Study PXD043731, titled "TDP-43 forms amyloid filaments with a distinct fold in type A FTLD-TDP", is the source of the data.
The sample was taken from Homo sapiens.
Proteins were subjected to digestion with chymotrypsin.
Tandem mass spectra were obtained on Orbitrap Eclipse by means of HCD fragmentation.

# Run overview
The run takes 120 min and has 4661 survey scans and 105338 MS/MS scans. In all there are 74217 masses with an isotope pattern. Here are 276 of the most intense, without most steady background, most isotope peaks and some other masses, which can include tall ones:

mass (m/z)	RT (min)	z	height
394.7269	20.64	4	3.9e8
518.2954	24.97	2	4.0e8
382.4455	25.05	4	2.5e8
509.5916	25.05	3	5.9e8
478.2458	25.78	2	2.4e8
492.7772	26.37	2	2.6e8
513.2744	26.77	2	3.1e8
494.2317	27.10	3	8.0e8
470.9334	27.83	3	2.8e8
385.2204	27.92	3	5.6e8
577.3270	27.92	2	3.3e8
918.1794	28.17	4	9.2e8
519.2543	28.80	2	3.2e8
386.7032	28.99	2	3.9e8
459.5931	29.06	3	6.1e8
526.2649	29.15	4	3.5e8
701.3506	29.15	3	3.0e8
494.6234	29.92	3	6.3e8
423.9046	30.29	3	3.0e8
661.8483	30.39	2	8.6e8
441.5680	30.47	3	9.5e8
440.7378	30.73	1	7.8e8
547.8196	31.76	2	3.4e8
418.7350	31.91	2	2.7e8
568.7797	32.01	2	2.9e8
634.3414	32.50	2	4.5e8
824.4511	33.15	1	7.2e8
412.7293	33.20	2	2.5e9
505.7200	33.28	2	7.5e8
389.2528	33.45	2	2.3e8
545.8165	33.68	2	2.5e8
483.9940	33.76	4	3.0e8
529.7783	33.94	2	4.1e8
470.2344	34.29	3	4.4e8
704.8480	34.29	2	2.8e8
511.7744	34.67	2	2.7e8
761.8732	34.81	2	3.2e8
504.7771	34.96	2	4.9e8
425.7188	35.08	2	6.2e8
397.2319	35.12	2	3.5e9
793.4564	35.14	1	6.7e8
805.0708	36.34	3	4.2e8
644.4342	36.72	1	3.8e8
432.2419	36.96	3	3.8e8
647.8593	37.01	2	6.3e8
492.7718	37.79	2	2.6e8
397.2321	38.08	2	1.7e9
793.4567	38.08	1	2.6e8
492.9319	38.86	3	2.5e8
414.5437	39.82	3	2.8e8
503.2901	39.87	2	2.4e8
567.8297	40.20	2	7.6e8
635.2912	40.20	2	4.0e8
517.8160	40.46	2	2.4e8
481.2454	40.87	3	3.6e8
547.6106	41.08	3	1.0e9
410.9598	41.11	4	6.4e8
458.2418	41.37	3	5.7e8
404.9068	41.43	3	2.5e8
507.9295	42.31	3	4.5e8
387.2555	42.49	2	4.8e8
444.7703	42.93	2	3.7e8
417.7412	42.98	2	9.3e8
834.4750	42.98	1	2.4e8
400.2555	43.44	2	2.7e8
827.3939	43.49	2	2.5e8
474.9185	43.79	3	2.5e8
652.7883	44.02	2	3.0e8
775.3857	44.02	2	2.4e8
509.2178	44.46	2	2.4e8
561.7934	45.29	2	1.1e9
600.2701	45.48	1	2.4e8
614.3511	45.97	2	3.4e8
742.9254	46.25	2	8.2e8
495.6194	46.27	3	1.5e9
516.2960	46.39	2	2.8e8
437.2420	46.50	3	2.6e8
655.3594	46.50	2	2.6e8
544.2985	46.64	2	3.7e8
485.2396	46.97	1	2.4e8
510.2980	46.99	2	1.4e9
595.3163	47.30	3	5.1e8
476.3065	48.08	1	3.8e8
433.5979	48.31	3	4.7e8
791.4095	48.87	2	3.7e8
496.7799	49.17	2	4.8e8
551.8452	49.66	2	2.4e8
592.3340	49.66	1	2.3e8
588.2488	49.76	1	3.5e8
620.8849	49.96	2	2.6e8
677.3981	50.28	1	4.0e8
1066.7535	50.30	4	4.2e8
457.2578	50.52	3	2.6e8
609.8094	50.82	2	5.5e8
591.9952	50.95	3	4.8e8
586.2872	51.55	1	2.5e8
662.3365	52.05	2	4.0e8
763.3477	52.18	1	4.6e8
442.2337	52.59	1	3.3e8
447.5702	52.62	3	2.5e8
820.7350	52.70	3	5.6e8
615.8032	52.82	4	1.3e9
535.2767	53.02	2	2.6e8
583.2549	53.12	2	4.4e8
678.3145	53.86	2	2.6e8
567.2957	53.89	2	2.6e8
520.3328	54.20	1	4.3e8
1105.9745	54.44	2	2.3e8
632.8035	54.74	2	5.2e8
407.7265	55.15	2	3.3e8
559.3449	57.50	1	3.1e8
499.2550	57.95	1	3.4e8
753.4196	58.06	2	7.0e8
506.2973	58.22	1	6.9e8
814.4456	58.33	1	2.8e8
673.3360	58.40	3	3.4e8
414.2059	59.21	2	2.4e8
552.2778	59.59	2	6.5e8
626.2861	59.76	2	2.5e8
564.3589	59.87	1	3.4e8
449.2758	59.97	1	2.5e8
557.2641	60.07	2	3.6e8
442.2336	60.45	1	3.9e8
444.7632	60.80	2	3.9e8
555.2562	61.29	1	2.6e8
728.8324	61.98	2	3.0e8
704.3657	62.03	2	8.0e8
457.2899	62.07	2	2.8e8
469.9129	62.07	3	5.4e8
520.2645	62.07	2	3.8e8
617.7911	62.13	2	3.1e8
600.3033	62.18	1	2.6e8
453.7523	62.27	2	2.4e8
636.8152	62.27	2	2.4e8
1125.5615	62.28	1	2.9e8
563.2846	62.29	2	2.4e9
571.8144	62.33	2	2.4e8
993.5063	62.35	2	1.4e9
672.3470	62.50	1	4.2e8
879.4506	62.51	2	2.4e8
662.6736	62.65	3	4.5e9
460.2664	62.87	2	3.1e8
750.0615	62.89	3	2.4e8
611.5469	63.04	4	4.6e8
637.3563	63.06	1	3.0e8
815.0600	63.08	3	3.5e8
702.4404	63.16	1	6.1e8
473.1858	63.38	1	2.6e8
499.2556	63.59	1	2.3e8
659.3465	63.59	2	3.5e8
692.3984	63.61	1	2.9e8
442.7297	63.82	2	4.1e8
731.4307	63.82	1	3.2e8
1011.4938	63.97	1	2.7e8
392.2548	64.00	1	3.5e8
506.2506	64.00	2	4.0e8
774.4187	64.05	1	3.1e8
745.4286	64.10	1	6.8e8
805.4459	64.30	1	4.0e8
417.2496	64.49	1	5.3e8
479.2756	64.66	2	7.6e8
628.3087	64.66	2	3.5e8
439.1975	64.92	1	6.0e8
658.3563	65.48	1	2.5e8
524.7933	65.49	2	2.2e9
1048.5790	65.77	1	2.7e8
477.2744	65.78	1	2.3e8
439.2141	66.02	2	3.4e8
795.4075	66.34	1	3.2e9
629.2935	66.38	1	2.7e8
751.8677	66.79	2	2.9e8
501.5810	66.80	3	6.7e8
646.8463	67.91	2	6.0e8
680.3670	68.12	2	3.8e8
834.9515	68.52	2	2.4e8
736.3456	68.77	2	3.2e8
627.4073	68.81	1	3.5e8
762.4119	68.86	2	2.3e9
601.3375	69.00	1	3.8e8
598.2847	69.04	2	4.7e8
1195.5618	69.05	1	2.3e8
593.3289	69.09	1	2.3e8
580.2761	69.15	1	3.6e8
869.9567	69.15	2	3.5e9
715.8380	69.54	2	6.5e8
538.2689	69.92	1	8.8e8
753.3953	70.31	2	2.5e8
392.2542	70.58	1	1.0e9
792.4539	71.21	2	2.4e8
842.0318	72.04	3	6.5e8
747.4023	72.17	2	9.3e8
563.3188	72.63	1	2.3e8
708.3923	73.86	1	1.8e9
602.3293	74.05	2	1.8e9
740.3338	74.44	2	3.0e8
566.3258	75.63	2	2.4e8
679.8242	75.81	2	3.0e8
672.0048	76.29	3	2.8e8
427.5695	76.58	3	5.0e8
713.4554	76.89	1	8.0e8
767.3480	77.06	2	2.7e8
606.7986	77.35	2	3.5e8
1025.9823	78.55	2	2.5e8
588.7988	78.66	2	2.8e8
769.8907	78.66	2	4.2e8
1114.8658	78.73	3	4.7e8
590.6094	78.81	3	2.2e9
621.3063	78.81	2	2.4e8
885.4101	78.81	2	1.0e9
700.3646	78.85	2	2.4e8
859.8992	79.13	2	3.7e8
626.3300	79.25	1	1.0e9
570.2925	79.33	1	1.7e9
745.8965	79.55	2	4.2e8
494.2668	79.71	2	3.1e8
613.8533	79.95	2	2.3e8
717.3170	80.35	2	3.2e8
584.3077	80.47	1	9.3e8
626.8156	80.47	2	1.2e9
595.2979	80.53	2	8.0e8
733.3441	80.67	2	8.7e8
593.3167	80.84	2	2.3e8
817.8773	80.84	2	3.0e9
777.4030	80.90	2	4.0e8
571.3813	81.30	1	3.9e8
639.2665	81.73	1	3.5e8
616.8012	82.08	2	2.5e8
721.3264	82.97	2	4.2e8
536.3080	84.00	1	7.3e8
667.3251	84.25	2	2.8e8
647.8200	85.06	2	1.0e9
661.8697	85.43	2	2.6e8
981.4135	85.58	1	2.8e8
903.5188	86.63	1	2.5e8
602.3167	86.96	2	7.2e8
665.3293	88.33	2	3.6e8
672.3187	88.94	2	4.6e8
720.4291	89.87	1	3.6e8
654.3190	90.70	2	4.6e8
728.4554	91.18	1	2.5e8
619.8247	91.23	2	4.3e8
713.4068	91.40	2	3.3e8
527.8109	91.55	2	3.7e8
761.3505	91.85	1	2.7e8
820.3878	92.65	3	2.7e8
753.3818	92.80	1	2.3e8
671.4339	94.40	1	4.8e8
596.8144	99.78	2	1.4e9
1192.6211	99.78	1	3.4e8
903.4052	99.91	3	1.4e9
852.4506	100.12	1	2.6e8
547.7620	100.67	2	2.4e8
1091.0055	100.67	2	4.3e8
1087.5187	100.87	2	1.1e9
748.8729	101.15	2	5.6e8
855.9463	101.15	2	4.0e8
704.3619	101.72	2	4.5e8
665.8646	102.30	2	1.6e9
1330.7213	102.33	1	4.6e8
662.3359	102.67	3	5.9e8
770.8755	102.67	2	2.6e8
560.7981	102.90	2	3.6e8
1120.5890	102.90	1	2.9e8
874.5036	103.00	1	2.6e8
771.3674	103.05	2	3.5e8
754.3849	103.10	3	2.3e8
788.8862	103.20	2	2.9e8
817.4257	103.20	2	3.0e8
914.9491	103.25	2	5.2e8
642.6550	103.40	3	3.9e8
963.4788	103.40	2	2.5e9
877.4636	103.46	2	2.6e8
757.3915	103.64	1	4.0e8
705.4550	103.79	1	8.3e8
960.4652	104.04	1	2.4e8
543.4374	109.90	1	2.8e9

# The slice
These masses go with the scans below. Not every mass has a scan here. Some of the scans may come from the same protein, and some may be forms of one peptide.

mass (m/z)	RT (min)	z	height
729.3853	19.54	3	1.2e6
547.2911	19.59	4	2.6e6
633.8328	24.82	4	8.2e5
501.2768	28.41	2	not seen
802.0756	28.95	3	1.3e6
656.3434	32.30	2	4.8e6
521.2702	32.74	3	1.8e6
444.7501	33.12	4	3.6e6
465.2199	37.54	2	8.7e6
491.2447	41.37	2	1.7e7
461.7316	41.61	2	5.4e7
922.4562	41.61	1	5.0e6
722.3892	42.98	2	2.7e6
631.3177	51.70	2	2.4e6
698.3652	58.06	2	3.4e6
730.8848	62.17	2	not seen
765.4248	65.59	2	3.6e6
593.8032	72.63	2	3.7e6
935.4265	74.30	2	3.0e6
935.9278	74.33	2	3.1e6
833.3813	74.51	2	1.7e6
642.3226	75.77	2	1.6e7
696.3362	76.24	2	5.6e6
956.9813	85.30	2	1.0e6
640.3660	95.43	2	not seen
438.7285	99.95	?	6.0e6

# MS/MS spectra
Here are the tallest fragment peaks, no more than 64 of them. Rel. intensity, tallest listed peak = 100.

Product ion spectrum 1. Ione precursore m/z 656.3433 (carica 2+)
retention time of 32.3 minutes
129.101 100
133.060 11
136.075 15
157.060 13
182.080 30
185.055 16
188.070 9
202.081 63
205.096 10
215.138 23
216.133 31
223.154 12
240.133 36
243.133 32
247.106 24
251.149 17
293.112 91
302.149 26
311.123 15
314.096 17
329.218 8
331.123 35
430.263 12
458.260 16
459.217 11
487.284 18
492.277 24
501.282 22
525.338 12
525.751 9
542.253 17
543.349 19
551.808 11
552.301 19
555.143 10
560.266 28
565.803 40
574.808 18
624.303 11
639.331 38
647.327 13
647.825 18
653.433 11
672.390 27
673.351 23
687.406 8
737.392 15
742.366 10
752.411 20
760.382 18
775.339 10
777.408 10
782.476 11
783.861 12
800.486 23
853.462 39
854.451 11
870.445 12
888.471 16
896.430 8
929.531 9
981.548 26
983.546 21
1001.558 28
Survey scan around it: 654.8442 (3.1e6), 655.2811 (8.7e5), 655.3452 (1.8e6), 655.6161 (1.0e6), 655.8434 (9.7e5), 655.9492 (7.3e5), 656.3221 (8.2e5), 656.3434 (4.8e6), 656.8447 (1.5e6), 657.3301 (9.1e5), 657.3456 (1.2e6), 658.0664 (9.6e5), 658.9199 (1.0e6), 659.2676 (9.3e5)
Peak identities: y(2)-H2O 293.11 | b(2) 202.08 | b(10)^2 565.80 | y(7) 853.46 | y(5) 639.33 | b(3) 331.12 | internal-LE 243.13 | internal-SK 216.13 | y(1) 182.08 | b(5) 560.27 | b(9) 1001.56 | y(8) 981.55 | b(9)-H2O^2 492.28 | b(6) 673.35 | internal-TI 215.14 | b(9)^2 501.28 | b(9)-H2O 983.55 | y(6) 752.41 | y(4) 552.30 | precursor-NH3^2 647.83 | b(7) 760.38 | b(3)-NH3 314.10 | b(5)-H2O 542.25 | b(8) 888.47 | internal-SKLE 458.26 | b(2)-NH3 185.06 | Y immonium 136.08 | y(2) 311.12 | internal-KTIS 430.26 | b(4) 459.22 | b(7)-H2O 742.37 | internal-ISK 329.22
Best candidate: SNEKTISKLEY (confident)
Protein: Acylphosphatase-2 (ACYP2, P14621)

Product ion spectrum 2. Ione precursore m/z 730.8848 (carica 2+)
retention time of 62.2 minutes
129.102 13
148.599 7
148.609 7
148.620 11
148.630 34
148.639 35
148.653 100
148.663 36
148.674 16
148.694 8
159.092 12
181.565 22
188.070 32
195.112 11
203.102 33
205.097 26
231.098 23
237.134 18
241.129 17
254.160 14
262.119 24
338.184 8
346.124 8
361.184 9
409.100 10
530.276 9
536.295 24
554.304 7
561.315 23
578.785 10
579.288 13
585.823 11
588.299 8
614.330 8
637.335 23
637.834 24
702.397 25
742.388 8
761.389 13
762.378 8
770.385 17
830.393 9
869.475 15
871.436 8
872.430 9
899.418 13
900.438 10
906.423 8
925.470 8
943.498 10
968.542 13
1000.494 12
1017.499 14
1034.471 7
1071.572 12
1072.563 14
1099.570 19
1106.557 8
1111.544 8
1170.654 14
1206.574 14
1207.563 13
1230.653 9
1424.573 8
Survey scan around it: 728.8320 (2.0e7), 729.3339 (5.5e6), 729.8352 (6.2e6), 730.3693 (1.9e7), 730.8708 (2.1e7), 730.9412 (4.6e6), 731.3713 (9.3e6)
Peak identities: a(2) 203.10 | y(1) 205.10 | y(2) 262.12 | b(2) 231.10 | b(10) 1099.57 | W immonium 159.09 | a(10) 1071.57 | b(9) 1000.49 | b(8) 943.50 | y(3) 361.18 | b(7) 830.39 | b(3) 346.12 | b(8)-H2O 925.47
Best candidate: TEDEARKIGVVGW via the M+1 peak (confident)
Protein: Acylphosphatase-2 (ACYP2, P14621)

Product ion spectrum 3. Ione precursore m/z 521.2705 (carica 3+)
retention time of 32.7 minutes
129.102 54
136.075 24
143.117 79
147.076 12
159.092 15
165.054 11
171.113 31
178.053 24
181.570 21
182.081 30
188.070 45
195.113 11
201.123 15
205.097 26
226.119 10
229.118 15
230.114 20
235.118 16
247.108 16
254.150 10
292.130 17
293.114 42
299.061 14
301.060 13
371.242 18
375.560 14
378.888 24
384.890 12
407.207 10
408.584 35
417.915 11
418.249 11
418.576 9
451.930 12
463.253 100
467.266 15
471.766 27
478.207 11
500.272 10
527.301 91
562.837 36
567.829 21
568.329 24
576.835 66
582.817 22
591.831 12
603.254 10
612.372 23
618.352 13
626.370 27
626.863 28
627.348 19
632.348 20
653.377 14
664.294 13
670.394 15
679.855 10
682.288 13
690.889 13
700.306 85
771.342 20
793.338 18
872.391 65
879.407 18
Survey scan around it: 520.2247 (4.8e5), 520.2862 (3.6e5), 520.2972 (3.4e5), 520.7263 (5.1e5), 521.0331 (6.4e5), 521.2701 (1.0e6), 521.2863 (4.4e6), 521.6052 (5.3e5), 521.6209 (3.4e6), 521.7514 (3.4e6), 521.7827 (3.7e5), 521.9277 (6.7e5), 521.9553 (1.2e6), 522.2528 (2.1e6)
Peak identities: y(1) 205.10 | y(6) 793.34 | y(2) 292.13 | b(7) 670.39 | W immonium 159.09 | b(7)-NH3 653.38 | y(5) 664.29
Best candidate: KGRGITGVEDKESW (probable)
Protein: Transketolase (TKT, P29401)

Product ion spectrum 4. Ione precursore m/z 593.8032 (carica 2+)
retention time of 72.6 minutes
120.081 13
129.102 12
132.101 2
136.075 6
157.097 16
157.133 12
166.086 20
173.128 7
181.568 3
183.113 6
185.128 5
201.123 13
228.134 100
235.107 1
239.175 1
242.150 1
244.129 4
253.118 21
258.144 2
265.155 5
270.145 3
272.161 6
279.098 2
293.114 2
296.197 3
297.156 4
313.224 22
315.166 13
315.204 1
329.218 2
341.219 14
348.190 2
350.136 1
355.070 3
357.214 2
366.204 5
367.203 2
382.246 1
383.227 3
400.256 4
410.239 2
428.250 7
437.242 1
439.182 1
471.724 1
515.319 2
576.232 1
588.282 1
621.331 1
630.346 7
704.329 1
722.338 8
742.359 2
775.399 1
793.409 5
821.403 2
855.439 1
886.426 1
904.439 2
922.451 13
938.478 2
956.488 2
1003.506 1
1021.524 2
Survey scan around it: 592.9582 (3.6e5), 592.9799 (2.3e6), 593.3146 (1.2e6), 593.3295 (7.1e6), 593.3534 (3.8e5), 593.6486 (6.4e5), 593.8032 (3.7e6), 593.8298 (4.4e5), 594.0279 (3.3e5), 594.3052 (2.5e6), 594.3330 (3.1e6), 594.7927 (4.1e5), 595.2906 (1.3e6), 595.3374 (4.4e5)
Peak identities: y(1) 166.09 | b(2) 201.12 | F immonium 120.08 | b(8) 922.45 | b(6) 630.35 | a(2) 173.13 | Y immonium 136.08 | b(2)-H2O 183.11 | y(2) 265.16 | b(7) 793.41 | b(8)-H2O 904.44 | b(3) 329.22 | b(5) 515.32 | b(9) 1021.52 | b(7)-H2O 775.40 | internal-KSV 315.20 | b(9)-H2O 1003.51
Best candidate: SLKSVDYEVF (confident)
Protein: Acylphosphatase-2 (ACYP2, P14621)

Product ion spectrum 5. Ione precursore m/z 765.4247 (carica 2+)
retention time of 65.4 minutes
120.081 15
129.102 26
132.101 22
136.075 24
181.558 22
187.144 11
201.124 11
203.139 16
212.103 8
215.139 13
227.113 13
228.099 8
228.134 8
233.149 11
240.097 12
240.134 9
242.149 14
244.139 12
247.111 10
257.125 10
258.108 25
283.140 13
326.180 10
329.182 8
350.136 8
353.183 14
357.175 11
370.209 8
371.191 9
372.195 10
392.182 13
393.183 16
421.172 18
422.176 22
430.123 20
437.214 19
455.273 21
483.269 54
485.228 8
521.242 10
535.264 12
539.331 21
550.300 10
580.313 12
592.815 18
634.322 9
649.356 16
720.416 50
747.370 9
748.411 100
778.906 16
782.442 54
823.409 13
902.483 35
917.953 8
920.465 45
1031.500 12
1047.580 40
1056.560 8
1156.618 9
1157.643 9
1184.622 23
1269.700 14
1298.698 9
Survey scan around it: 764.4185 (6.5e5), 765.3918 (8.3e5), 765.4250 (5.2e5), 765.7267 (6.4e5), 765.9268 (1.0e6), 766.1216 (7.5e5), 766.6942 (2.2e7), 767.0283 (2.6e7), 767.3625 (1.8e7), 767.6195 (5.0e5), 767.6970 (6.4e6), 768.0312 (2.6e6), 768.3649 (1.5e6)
Peak identities: b(8) 748.41 | y(8) 782.44 | b(5) 483.27 | a(8) 720.42 | y(11) 1047.58 | b(10) 902.48 | b(13) 1184.62 | y(1) 132.10 | a(5) 455.27 | internal-PGPGQ 437.21 | b(13)^2 592.82 | b(14)^2 649.36 | y(14)-NH3 1269.70 | b(2)-NH3 227.11 | internal-PGQ 283.14 | y(2)-H2O 215.14 | b(6) 580.31 | b(2) 244.14 | y(2) 233.15 | internal-PGPGQL 550.30 | a(13) 1156.62 | internal-PAA 240.13 | b(12) 1056.56 | internal-GPG 212.10
Best candidate: SRPAAPPAPGPGQLTL (confident)
Protein: Synaptic vesicle membrane protein VAT-1 homolog (VAT1, Q99536)

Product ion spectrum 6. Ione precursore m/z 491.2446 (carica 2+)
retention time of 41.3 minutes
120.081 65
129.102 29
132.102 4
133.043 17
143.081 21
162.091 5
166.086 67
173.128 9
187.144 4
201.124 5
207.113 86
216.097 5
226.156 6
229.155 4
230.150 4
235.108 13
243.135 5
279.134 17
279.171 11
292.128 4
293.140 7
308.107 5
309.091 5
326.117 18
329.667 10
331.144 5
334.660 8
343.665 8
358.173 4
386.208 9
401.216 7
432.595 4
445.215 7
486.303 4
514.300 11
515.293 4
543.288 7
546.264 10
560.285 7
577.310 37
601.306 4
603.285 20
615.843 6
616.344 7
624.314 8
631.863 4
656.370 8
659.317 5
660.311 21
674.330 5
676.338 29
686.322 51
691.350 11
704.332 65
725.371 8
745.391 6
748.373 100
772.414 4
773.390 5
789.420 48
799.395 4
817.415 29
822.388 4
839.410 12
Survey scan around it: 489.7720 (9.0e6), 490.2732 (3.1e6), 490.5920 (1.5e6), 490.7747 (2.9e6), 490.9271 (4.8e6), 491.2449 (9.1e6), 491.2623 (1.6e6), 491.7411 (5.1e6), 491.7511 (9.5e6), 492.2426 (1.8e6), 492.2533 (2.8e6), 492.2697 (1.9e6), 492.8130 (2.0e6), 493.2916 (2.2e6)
Peak identities: y(1) 166.09 | F immonium 120.08 | b(2) 143.08 | y(2) 326.12 | C(cam) immonium 133.04 | y(7) 839.41 | y(5) 624.31 | b(7) 656.37 | y(6) 725.37 | internal-NTKG 401.22 | b(6) 543.29 | internal-GIC[+57.0215] 331.14 | y(2)-H2O 308.11 | b(4) 358.17 | a(6) 515.29 | y(7)-NH3 822.39
Best candidate: AANTKGIC[+57.0215]F (confident)
Protein: Transketolase (TKT, P29401)

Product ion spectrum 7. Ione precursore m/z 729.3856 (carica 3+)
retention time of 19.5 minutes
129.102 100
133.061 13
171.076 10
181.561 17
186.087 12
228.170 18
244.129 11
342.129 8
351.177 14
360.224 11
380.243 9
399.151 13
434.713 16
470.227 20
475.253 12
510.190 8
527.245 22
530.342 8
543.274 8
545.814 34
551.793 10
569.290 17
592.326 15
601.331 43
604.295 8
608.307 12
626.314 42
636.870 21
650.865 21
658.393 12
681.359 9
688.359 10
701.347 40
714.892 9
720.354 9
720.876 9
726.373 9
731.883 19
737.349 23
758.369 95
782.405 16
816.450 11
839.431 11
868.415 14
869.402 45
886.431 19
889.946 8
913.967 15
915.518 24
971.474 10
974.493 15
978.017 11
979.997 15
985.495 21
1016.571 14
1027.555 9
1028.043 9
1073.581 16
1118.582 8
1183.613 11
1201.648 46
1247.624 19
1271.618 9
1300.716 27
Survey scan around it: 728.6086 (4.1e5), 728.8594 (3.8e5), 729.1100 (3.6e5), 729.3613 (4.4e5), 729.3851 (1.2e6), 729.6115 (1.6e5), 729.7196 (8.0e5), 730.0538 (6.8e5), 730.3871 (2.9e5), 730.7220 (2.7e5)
Peak identities: y(7) 758.37 | b(12) 1201.65 | y(8)-NH3 869.40 | b(12)^2 601.33 | y(6) 701.35 | b(13) 1300.72 | b(9) 915.52 | b(13)^2 650.87 | y(9) 985.50 | internal-PEDK 470.23 | y(8) 886.43 | b(2) 228.17 | internal-PEDKV 569.29 | b(11) 1073.58 | y(8)-H2O^2 434.71 | b(12)-H2O^2 592.33 | y(19)^2 980.00 | b(18)^2 913.97 | b(10) 1016.57 | y(8)-H2O 868.42 | y(6)^2 351.18 | y(1) 133.06 | internal-GPED 399.15 | internal-GQ 186.09 | y(4) 475.25 | b(6) 658.39 | y(3) 360.22 | b(8) 816.45 | internal-DK 244.13 | b(19)^2 978.02 | y(19)-NH3^2 971.47 | b(14)^2 714.89 | b(20)^2 1027.56 | y(12) 1271.62 | internal-PED 342.13 | y(5) 604.30
Best candidate: VKNTSKGTVTGQVQGPEDKVN (confident)
Protein: Acylphosphatase-2 (ACYP2, P14621)

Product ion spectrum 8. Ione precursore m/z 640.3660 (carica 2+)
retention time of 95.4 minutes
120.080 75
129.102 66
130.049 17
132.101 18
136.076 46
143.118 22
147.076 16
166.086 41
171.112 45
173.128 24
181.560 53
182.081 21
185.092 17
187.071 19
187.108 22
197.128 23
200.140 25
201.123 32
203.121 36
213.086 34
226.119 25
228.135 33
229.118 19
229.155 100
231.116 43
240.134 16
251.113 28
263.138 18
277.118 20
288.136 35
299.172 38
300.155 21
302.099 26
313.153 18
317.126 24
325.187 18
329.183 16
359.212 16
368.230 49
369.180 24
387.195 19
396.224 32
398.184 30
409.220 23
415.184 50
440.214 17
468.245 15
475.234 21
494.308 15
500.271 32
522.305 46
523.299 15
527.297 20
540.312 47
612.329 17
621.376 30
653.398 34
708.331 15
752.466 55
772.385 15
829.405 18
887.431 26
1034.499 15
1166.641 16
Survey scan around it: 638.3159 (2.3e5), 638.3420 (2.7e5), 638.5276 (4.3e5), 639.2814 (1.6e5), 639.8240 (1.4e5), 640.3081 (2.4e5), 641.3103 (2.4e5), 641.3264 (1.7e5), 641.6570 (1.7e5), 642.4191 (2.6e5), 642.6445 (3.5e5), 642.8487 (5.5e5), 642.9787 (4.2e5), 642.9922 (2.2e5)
Peak identities: y(7) 752.47 | b(4) 415.18 | y(3) 368.23 | y(5) 540.31 | y(5)-H2O 522.31 | b(2) 171.11 | y(6) 653.40 | internal-GED 302.10 | internal-TAHV 409.22 | a(2) 143.12 | b(3) 300.16 | y(1) 132.10 | y(11) 1166.64
Best candidate: LGEDIVITAHVL (confident)
Protein: Acyl-coenzyme A thioesterase 13 (ACOT13, Q9NPJ3)

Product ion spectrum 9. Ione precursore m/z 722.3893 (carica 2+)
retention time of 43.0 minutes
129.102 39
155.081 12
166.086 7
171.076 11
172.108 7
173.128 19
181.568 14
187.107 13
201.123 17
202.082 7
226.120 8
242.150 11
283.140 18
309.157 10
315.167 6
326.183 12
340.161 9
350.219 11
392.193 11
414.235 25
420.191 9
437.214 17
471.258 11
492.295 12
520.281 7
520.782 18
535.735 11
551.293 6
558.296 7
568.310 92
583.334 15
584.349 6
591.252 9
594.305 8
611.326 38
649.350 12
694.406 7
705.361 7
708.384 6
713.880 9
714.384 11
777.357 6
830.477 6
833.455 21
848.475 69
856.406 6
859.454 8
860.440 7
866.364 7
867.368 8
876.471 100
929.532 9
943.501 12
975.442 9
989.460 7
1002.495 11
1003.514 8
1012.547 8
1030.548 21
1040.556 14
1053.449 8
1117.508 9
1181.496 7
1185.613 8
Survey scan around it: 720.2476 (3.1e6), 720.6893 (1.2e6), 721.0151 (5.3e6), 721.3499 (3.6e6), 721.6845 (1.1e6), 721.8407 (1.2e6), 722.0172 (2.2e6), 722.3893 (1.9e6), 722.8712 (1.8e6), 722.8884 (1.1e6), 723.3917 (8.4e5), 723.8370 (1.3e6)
Peak identities: b(9) 876.47 | y(6) 568.31 | a(9) 848.48 | b(6) 611.33 | y(4) 414.24 | y(9) 833.46 | b(11) 1030.55 | internal-PGQ 283.14 | internal-PGPGQ 437.21 | a(6) 583.33 | y(14)-H2O^2 649.35 | y(2)-H2O 242.15 | precursor-NH3^2 iso1 714.38 | y(5) 471.26 | internal-PGPG 309.16 | internal-GPGQ 340.16 | precursor-NH3^2 713.88 | b(6)-NH3 594.31 | internal-APG 226.12 | b(7) 708.38
Best candidate: QSRPAAPPAPGPGQL (probable)
Protein: Synaptic vesicle membrane protein VAT-1 homolog (VAT1, Q99536)

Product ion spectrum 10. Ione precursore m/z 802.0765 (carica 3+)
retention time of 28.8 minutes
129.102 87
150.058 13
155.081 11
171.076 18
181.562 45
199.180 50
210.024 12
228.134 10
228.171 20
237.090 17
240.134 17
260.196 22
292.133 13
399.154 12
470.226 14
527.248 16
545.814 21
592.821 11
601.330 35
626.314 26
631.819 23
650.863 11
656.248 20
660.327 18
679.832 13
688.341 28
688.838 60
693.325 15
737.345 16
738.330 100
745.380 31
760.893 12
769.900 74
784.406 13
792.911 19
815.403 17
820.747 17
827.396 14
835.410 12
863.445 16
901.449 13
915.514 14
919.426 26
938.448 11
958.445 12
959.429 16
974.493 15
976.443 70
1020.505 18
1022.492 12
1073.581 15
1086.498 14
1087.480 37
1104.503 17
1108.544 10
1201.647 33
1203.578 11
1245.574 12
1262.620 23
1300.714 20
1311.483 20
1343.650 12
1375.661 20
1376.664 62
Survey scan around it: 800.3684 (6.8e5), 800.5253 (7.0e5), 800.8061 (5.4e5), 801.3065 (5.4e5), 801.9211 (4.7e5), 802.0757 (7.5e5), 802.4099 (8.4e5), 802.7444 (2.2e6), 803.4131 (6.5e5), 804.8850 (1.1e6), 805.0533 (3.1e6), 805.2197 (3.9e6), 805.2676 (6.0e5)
Compared with scan 7, this peptide measures about 218.07 Da heavier. Shared peaks include scan 7's b(2), b(9), b(11), b(12), b(12)^2, b(13) and b(13)^2. Shifted by that mass: scan 7's y(4) to 693.33 (y(6) here), y(6) to 919.43 (y(8) here), y(7) to 976.44 (y(9) here), y(8) to 1104.50 (y(10) here), y(9) to 1203.58 (y(11) here).
Peak identities: y(9) 976.44 | y(10)-NH3 1087.48 | b(12)^2 601.33 | b(12) 1201.65 | y(20)^3 688.34 | y(8) 919.43 | b(13) 1300.71 | b(2) 228.17 | y(2) 237.09 | y(10) 1104.50 | y(9)-NH3 959.43 | y(6) 693.33 | b(11) 1073.58 | y(10)-H2O 1086.50 | internal-PEDK 470.23 | b(9) 915.51 | y(1) 150.06 | internal-GPED 399.15 | y(9)-H2O 958.45 | b(12)-NH3^2 592.82 | b(13)^2 650.86 | y(11) 1203.58
Best candidate: VKNTSKGTVTGQVQGPEDKVNSM (probable)
Protein: Acylphosphatase-2 (ACYP2, P14621)

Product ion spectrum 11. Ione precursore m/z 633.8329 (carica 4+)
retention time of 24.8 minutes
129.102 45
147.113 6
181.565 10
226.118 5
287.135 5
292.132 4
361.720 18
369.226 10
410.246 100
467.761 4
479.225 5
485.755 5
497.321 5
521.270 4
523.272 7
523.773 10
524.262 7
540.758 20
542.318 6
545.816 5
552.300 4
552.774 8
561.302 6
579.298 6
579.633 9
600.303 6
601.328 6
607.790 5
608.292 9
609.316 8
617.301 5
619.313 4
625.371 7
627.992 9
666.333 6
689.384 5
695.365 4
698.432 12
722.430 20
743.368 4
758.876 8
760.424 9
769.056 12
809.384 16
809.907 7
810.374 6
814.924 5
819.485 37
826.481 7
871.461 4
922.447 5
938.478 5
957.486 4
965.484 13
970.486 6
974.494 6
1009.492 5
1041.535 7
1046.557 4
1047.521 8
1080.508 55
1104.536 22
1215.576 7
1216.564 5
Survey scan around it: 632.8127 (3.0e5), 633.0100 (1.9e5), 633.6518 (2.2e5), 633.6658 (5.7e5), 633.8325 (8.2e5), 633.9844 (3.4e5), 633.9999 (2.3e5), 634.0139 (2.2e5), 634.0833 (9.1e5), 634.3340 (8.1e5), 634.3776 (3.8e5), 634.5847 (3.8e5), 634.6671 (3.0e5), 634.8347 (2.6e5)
Relative to scan 10, the neutral mass is about 128.09 Da heavier. The peaks in common include that scan's b(12)^2. Moved by the same mass: scan 10's y(8) to 1047.52 (y(9) here), y(9) to 1104.54 (y(10) here).
Peak identities: y(1)-H2O 129.10 | y(10) 1104.54 | y(15)^2 809.38 | y(22)^3 769.06 | y(11)-NH3^2 608.29 | y(9) 1047.52 | y(14)^2 758.88 | y(10)^2 552.77 | y(11)-NH3 1215.58 | y(9)^2 524.26 | b(12)^2 601.33 | y(12)^2 666.33 | y(1) 147.11 | y(4) 479.23 | y(11)-H2O^2 607.79
Best candidate: VKNTSKGTVTGQVQGPEDKVNSMK (probable)
Protein: Acylphosphatase-2 (ACYP2, P14621)

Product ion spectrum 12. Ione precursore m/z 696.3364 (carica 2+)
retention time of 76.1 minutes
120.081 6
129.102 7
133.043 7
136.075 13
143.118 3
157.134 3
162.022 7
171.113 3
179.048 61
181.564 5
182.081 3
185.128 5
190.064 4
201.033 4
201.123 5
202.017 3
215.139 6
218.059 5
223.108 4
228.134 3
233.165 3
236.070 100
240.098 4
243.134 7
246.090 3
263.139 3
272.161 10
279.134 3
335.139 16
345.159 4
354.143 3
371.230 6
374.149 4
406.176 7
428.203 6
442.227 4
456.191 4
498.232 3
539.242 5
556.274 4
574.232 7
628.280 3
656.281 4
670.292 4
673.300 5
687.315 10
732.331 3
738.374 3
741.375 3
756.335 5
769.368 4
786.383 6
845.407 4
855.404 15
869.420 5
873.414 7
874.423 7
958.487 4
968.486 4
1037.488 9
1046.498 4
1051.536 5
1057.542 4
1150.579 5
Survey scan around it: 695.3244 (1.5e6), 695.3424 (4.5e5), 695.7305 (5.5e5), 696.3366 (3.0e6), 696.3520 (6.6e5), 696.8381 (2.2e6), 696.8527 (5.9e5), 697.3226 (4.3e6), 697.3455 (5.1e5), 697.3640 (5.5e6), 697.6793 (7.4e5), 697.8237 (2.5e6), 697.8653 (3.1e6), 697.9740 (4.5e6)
Peak identities: y(2) 236.07 | y(1) 179.05 | y(3) 335.14 | b(8)-H2O 855.40 | b(6) 687.32 | internal-SIA 272.16 | y(4) 406.18 | b(8) iso1 874.42 | C(cam) immonium 133.04 | b(8) 873.41 | b(7) 786.38 | internal-VSIA 371.23 | b(2) 185.13 | internal-SI 201.12 | b(5)-NH3 539.24 | y(2)-H2O 218.06 | internal-QNM 374.15 | b(6)-NH3 670.29 | internal-NMV 345.16 | b(9)-H2O 968.49 | b(10) 1057.54 | b(4) 442.23 | b(5) 556.27 | internal-AV-CO 143.12 | internal-AV 171.11 | internal-AVG 228.13 | a(2) 157.13 | internal-NM 246.09
Best candidate: IAEQNMVSIAVGC[+57.0215] (confident)
Protein: Transketolase (TKT, P29401)

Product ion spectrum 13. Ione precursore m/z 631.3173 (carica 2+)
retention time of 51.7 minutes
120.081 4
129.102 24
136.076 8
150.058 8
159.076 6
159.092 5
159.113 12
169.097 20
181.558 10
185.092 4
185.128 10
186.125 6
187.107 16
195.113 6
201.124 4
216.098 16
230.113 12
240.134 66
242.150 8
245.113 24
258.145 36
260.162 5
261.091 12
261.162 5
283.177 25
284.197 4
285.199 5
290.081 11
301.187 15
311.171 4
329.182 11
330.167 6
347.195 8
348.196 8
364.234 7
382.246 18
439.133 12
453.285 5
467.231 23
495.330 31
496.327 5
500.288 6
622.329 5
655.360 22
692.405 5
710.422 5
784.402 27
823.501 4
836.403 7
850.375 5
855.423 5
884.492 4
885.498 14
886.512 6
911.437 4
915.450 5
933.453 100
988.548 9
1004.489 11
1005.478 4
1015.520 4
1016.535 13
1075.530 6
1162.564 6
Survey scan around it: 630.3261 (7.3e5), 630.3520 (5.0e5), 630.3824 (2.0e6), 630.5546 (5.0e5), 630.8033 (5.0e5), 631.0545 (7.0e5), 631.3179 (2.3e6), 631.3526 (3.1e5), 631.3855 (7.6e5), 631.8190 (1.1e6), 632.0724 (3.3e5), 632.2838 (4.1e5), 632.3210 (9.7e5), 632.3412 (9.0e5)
Peak identities: y(8) 933.45 | b(3)-H2O 240.13 | b(3) 258.15 | internal-PGKVI 495.33 | internal-PGK 283.18 | y(8)^2 467.23 | internal-PGKVIC[+57.0215] 655.36 | b(2)-H2O 169.10 | internal-PGKV 382.25 | b(2) 187.11 | a(4) 301.19 | a(2) 159.11 | internal-SAA 230.11 | y(2)-H2O 261.09 | y(3) 439.13 | b(4) 329.18 | y(9) 1004.49 | internal-C[+57.0215]E 290.08 | y(1) 150.06 | y(7) 836.40 | y(10) 1075.53 | y(11) 1162.56 | internal-SA 159.08 | internal-GK 186.13 | y(8)-H2O 915.45 | b(8)-H2O 692.41 | b(8) 710.42 | b(9) 823.50 | b(4)-H2O 311.17
Best candidate: VSAAPGKVIC[+57.0215]EM (confident)
Protein: Acyl-coenzyme A thioesterase 13 (ACOT13, Q9NPJ3)

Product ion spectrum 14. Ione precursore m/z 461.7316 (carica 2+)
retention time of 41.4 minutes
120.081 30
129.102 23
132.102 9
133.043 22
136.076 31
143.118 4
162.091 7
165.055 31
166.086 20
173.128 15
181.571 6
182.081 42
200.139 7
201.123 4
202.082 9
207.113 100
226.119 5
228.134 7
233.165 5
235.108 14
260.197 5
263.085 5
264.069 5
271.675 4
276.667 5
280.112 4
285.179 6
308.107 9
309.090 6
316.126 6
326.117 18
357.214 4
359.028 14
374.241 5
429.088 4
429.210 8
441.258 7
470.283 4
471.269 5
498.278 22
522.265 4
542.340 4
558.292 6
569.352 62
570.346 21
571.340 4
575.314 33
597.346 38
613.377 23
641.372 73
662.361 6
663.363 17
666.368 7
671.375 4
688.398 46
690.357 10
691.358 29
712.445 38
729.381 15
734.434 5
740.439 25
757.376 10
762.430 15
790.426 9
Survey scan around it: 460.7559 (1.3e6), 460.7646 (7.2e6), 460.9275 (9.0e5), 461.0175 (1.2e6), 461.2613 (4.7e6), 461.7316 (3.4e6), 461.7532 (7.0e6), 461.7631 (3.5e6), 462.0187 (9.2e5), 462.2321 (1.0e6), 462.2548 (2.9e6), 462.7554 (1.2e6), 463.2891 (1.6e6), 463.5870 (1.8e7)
Peak identities: a(6) 569.35 | b(6) 597.35 | F immonium 120.08 | b(5) 498.28 | C(cam) immonium 133.04 | y(1) 166.09 | y(2) 326.12 | a(7) 729.38 | b(7) 757.38 | y(2)-H2O 308.11 | b(4) 441.26 | a(5) 470.28
Best candidate: GRVQGVC[+57.0215]F (probable)
Protein: Acylphosphatase-2 (ACYP2, P14621)

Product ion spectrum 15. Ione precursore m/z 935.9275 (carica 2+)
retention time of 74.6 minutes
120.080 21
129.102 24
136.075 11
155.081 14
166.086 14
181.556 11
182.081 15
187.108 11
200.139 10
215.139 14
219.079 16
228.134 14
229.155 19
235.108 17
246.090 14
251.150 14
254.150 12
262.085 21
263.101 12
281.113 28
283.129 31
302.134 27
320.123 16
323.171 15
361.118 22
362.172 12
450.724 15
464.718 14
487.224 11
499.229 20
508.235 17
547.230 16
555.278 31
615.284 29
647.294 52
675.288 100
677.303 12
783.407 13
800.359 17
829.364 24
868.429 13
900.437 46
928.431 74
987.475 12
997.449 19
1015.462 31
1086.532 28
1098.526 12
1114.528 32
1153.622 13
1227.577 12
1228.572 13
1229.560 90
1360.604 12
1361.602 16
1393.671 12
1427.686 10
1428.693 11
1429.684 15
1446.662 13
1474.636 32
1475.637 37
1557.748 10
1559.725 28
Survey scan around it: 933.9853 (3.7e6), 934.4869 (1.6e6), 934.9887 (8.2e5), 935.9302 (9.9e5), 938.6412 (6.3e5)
Peak identities: b(6) 675.29 | b(12) 1229.56 | b(9) 928.43 | a(6) 647.29 | a(9) 900.44 | b(14) iso1 1475.64 | b(14) 1474.64 | b(11) 1114.53 | b(10) 1015.46 | internal-PGVSVD 555.28 | y(2) 283.13 | b(12)^2 615.28 | a(11) 1086.53 | internal-SVD 302.13 | b(8) 829.36 | internal-DMN 361.12 | b(2) 262.09 | b(10)-H2O^2 499.23 | b(10)-H2O 997.45 | b(10)^2 508.24 | b(4) 547.23 | b(13) iso1 1361.60 | y(1) 182.08 | internal-NI 228.13 | b(9)^2 464.72 | internal-PG 155.08 | internal-IT 215.14 | internal-MN 246.09 | internal-PGV 254.15 | b(13) 1360.60 | Y immonium 136.08 | internal-VS 187.11 | internal-NI-CO 200.14
Best candidate: C[+57.0215]TERGAPGVSVDMNITY via the M+1 peak (confident)
Protein: Acyl-coenzyme A thioesterase 13 (ACOT13, Q9NPJ3)

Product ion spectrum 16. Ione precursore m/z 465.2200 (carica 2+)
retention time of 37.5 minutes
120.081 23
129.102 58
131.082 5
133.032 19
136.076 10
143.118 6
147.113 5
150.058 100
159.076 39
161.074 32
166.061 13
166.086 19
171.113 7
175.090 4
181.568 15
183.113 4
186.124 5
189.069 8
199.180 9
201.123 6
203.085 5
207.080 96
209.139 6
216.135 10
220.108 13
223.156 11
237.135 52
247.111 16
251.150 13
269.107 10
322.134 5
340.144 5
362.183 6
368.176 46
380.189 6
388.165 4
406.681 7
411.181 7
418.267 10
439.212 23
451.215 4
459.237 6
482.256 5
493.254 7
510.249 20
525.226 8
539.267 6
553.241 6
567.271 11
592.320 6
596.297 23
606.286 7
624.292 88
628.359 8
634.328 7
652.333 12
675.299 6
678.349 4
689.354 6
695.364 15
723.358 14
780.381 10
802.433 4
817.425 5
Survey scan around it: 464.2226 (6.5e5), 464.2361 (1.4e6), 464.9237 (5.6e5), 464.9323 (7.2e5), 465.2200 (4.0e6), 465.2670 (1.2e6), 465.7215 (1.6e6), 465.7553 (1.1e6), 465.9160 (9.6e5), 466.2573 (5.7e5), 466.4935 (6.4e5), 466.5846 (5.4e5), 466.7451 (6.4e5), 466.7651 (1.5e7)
Peak identities: y(1) 150.06 | y(2) 207.08 | b(7) 624.29 | b(2) 237.14 | b(3) 368.18 | a(7) 596.30 | b(4) 439.21 | b(5) 510.25 | a(8) 695.36 | b(8) 723.36 | b(6) 567.27 | internal-HM 269.11 | b(9) 780.38 | y(2)-H2O 189.07 | b(7)-H2O 606.29 | internal-HMAA 411.18 | b(8)^2 362.18 | a(2) 209.14 | a(5) 482.26 | internal-HMA 340.14 | internal-MA 203.09 | internal-MA-CO 175.09
Best candidate: VHMAAGGVGM (confident)
Protein: Synaptic vesicle membrane protein VAT-1 homolog (VAT1, Q99536)

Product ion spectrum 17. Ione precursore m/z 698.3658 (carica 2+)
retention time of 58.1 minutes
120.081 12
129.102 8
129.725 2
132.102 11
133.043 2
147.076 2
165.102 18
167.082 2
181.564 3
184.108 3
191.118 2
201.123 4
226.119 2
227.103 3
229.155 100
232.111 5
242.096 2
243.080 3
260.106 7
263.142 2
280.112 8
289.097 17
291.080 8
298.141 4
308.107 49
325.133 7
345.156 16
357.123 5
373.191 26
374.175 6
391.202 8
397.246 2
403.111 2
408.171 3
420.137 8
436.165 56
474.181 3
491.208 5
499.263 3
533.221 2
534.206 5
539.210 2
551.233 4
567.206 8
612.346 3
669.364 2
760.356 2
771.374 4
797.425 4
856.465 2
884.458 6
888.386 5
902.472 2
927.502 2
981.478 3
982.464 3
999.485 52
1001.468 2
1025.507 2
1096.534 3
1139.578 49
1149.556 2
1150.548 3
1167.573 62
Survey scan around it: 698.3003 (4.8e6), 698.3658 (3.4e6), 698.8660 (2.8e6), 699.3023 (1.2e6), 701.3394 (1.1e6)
Peak identities: y(2) 229.16 | b(11) 1167.57 | b(9) 999.49 | a(11) 1139.58 | y(1) 132.10 | b(8) 884.46 | a(2) 201.12 | b(7) 797.43 | b(4) 499.26 | b(9)-H2O 981.48 | b(9)-NH3 982.46 | b(5) 612.35 | b(10) 1096.53 | b(11)-NH3 1150.55 | b(6) 669.36 | b(11)-H2O 1149.56 | y(4) 397.25 | a(8) 856.47
Best candidate: DINRLGQSDPAPL (confident)
Protein: Transketolase (TKT, P29401)

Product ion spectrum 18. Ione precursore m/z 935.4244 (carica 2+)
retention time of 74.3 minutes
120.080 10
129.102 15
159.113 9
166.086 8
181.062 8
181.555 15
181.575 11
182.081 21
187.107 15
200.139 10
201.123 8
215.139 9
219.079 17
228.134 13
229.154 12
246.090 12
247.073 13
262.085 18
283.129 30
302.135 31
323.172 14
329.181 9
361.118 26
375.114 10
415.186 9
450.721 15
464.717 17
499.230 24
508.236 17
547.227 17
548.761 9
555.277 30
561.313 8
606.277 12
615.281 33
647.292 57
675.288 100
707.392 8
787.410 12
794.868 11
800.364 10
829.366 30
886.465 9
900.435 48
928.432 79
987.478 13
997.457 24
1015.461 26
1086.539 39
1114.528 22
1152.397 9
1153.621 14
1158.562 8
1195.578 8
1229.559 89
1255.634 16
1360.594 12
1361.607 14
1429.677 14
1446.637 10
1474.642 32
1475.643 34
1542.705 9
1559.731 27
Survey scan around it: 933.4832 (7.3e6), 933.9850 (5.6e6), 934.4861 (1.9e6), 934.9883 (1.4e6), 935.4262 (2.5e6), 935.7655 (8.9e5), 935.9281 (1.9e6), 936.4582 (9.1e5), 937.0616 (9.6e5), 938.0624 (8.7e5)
Peak identities: b(6) 675.29 | b(12) 1229.56 | b(9) 928.43 | a(6) 647.29 | a(9) 900.44 | a(11) 1086.54 | b(14) iso1 1475.64 | b(12)^2 615.28 | b(14) 1474.64 | internal-SVD 302.14 | b(8) 829.37 | internal-PGVSVD 555.28 | y(2) 283.13 | b(10) 1015.46 | internal-DMN 361.12 | b(10)-H2O 997.46 | b(10)-H2O^2 499.23 | b(11) 1114.53 | y(1) 182.08 | b(2) 262.09 | b(4) 547.23 | b(10)^2 508.24 | internal-DM-CO 219.08 | b(9)^2 464.72 | internal-VS 187.11 | b(13) iso1 1361.61 | internal-NI 228.13 | internal-DM 247.07 | b(12)-H2O^2 606.28 | internal-MN 246.09 | b(13) 1360.59 | internal-NI-CO 200.14 | a(14) 1446.64 | internal-NIT 329.18 | internal-VS-CO 159.11 | b(11)-H2O^2 548.76 | internal-IT 215.14 | b(8)^2 415.19 | y(11) 1195.58
Best candidate: C[+57.0215]TERGAPGVSVDMNITY (confident)
Protein: Acyl-coenzyme A thioesterase 13 (ACOT13, Q9NPJ3)

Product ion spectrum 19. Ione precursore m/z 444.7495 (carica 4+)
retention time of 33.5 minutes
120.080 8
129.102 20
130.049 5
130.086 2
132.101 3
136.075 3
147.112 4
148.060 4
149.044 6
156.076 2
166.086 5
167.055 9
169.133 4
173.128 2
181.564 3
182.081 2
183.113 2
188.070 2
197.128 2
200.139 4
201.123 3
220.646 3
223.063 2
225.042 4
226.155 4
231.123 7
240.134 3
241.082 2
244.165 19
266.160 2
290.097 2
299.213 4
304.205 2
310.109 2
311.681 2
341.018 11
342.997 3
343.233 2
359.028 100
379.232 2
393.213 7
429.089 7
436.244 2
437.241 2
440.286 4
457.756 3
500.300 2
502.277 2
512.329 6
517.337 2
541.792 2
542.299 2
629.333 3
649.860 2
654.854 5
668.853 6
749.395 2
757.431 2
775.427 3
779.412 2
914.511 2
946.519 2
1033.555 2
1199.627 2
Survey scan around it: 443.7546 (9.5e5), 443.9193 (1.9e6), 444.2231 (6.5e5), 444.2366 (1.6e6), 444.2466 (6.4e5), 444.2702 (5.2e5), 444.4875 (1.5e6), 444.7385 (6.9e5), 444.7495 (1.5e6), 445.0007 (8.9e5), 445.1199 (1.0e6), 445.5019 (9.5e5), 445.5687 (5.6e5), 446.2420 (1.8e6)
Peak identities: y(1)-H2O 129.10 | y(2) 244.17 | b(4) 512.33 | b(12)^2 668.85 | y(1) 147.11 | a(2) 200.14 | y(2)-H2O 226.16 | y(4) 440.29 | b(8)^2 457.76 | y(4)^2 220.65 | b(11) 1199.63 | y(3) 343.23 | b(5)-H2O^2 304.21 | y(7) 749.40 | b(8) 914.51 | y(1)-NH3 130.09
Best candidate: NLRKISSDLDGHPVPK (confident)
Protein: Transketolase (TKT, P29401)

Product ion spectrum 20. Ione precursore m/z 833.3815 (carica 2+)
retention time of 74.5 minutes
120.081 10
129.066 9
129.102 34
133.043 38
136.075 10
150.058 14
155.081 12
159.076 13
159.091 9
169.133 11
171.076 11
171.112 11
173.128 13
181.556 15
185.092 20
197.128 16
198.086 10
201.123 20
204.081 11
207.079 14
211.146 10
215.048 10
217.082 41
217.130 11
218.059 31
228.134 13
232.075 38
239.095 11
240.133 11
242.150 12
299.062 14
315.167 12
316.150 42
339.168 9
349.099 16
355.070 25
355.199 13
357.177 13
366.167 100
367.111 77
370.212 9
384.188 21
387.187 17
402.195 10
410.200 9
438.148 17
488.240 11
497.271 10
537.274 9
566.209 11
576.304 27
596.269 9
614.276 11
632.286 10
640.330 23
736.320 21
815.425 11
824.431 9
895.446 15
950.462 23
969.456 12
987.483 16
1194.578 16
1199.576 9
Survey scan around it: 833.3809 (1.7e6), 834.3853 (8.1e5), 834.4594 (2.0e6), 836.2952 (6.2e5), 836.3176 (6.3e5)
Peak identities: y(3) 367.11 | b(3) 316.15 | b(2) 217.08 | C(cam) immonium 133.04 | y(8) 736.32 | y(4) 438.15 | b(4) 387.19 | b(11) 987.48 | y(3)-H2O 349.10 | y(1) 150.06 | y(2) 207.08 | internal-GLG 228.13 | internal-GSLG 315.17 | b(11)-H2O 969.46 | internal-LGA 242.15 | b(5) 488.24 | b(7)-H2O 614.28 | y(6) 566.21 | b(7) 632.29
Best candidate: TDVATGSLGQGLGAAC[+57.0215]GM (confident)
Protein: Transketolase (TKT, P29401)

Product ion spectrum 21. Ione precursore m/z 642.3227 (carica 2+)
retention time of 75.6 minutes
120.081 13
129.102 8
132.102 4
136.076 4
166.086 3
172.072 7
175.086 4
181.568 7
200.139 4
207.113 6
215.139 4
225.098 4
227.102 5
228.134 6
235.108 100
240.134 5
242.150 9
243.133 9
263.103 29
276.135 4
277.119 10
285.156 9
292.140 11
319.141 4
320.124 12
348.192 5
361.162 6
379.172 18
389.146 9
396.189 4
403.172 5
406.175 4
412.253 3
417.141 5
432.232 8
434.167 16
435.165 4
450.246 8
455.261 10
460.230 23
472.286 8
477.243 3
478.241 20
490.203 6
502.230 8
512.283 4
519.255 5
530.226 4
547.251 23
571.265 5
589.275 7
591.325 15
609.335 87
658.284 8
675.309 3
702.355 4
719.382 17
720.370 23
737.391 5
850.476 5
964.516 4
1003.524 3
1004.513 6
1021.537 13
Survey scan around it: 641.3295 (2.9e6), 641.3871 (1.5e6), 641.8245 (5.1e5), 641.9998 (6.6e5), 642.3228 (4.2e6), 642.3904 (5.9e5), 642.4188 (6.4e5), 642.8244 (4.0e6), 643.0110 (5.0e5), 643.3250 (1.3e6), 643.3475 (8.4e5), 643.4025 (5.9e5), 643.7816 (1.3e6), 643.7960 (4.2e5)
Peak identities: a(2) 235.11 | y(6) 609.34 | b(2) 263.10 | y(7)-NH3 720.37 | b(5) 547.25 | internal-PGHSV 478.24 | internal-PGHS 379.17 | y(7)-H2O 719.38 | b(4) 434.17 | y(6)-H2O 591.33 | F immonium 120.08 | y(10) 1021.54 | b(3) 320.12 | internal-PGH 292.14 | y(4) 455.26 | internal-GNL 285.16 | internal-LQ 242.15 | b(6)-NH3 658.28 | internal-GN 172.07 | internal-NL 228.13 | y(10)-NH3 1004.51 | y(7) 737.39 | b(4)-NH3 417.14 | y(8) 850.48 | a(5) 519.26 | internal-FGN 319.14 | b(5)-NH3 530.23 | y(1) 132.10 | y(5) 512.28 | a(4) 406.18 | internal-NL-CO 200.14 | internal-HS 225.10 | y(9) 964.52 | y(10)-H2O 1003.52 | b(6) 675.31
Best candidate: DFGNLQPGHSVL (confident)
Protein: Synaptic vesicle membrane protein VAT-1 homolog (VAT1, Q99536)

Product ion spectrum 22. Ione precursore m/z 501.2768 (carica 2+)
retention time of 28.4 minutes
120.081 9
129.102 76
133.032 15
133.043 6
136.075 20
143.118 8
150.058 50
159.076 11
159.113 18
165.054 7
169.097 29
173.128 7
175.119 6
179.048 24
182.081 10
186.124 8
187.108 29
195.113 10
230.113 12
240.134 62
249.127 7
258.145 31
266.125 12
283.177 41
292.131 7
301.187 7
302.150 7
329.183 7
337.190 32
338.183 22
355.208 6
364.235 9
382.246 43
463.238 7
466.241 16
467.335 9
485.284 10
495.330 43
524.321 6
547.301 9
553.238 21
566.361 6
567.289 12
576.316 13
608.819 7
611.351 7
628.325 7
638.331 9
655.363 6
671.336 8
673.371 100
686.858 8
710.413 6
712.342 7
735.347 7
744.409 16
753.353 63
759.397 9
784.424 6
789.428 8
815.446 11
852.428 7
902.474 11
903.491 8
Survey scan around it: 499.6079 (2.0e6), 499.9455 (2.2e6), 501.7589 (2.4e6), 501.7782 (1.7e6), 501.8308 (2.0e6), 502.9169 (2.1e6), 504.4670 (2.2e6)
Relative to scan 13, this peptide measures about 260.08 Da lighter. The peaks in common include that scan's b(2), b(3), b(4) and b(8). Shifted by that mass, divided by the ion's charge: that scan's y(3) to 179.05 (y(1) here), y(7) to 576.32 (y(5) here), y(8) to 673.37 (y(6) here), y(8)^2 to 337.19 (y(6)^2 here), y(9) to 744.41 (y(7) here).
Peak identities: y(6) 673.37 | b(3)-H2O 240.13 | internal-PGKV 382.25 | internal-PGKVI 495.33 | internal-PGK 283.18 | y(6)^2 337.19 | b(3) 258.15 | b(2) 187.11 | b(2)-H2O 169.10 | y(1) 179.05 | a(2) 159.11 | y(7) 744.41 | y(5) 576.32 | internal-SAA 230.11 | y(9) 902.47 | y(8) 815.45 | b(7) 611.35 | b(4) 329.18 | a(4) 301.19 | y(2) 292.13 | C(cam) immonium 133.04 | b(8) 710.41
Best candidate: VSAAPGKVIC[+57.0215] (confident)
Protein: Acyl-coenzyme A thioesterase 13 (ACOT13, Q9NPJ3)

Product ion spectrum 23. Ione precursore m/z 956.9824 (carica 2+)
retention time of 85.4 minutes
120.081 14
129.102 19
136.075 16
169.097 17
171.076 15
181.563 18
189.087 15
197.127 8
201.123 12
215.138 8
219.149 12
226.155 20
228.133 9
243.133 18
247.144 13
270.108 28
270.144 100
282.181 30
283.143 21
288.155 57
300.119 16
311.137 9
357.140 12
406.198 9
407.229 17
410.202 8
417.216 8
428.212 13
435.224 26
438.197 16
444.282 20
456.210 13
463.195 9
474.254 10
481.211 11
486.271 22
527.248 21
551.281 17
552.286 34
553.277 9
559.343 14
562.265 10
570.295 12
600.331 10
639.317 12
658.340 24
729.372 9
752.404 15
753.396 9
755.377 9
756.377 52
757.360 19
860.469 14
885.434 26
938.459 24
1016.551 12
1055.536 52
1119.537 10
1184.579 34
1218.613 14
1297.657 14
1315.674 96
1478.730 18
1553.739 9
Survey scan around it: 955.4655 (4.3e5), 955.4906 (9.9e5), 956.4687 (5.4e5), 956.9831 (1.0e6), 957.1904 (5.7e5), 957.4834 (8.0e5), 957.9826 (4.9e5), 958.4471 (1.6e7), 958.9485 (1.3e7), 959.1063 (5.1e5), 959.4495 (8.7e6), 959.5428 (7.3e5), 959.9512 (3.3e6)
Peak identities: b(3)-H2O 270.14 | y(13) 1315.67 | b(3) 288.16 | b(4) 435.22 | y(13)^2 658.34 | y(2)-H2O 243.13 | y(14) 1478.73 | a(4) 407.23 | internal-PSD 300.12 | Y immonium 136.08 | b(2)-H2O 171.08 | b(2) 189.09 | y(12) 1218.61 | F immonium 120.08 | y(8) 860.47 | y(5) 559.34 | y(13)-H2O 1297.66 | internal-PSDGV 456.21 | internal-PSDG 357.14 | y(10) 1016.55 | internal-GVA 228.13 | b(15) 1553.74 | b(4)-H2O 417.22
Best candidate: STVFYPSDGVATEKAVEL (confident)
Protein: Transketolase (TKT, P29401)

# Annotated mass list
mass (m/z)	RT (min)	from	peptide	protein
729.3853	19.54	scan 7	VKNTSKGTVTGQVQGPEDKVN	ACYP2
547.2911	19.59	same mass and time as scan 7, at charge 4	VKNTSKGTVTGQVQGPEDKVN	ACYP2
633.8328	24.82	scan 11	VKNTSKGTVTGQVQGPEDKVNSMK	ACYP2
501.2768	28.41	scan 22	VSAAPGKVIC[+57.0215]	ACOT13
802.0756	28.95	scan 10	VKNTSKGTVTGQVQGPEDKVNSM	ACYP2
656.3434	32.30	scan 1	SNEKTISKLEY	ACYP2
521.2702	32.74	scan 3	KGRGITGVEDKESW	TKT
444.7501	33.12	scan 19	NLRKISSDLDGHPVPK	TKT
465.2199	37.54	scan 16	VHMAAGGVGM	VAT1
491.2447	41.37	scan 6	AANTKGIC[+57.0215]F	TKT
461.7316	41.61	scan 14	GRVQGVC[+57.0215]F	ACYP2
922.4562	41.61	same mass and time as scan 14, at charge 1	GRVQGVC[+57.0215]F	ACYP2
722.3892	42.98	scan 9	QSRPAAPPAPGPGQL	VAT1
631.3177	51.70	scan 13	VSAAPGKVIC[+57.0215]EM	ACOT13
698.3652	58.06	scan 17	DINRLGQSDPAPL	TKT
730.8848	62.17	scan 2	TEDEARKIGVVGW via the M+1 peak	ACYP2
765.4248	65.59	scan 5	SRPAAPPAPGPGQLTL	VAT1
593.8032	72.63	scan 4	SLKSVDYEVF	ACYP2
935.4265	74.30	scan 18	C[+57.0215]TERGAPGVSVDMNITY	ACOT13
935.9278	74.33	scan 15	C[+57.0215]TERGAPGVSVDMNITY via the M+1 peak	ACOT13
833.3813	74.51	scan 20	TDVATGSLGQGLGAAC[+57.0215]GM	TKT
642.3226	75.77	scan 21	DFGNLQPGHSVL	VAT1
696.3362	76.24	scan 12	IAEQNMVSIAVGC[+57.0215]	TKT
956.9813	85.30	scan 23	STVFYPSDGVATEKAVEL	TKT
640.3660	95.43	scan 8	LGEDIVITAHVL	ACOT13
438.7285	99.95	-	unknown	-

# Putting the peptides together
- Scans 1, 2, 4, 7, 10, 11 and 14: 7 peptides of Acylphosphatase-2 (ACYP2, P14621). These scans cover residues 6-23, 27-63 and 82-92 of its 99 residues.
- Scans 3, 6, 12, 17, 19, 20 and 23: 7 peptides of Transketolase (TKT, P29401). These scans cover residues 99-114, 118-135, 183-195, 244-257, 364-376 and 443-469 of its 623 residues.
- Scans 5, 9, 16 and 21: 4 peptides of Synaptic vesicle membrane protein VAT-1 homolog (VAT1, Q99536). These scans cover residues 65-81 and 182-203 of its 393 residues.
- Scans 8, 13, 15, 18 and 22: 4 peptides of Acyl-coenzyme A thioesterase 13 (ACOT13, Q9NPJ3). These scans cover residues 31-42, 74-90 and 96-107 of its 140 residues.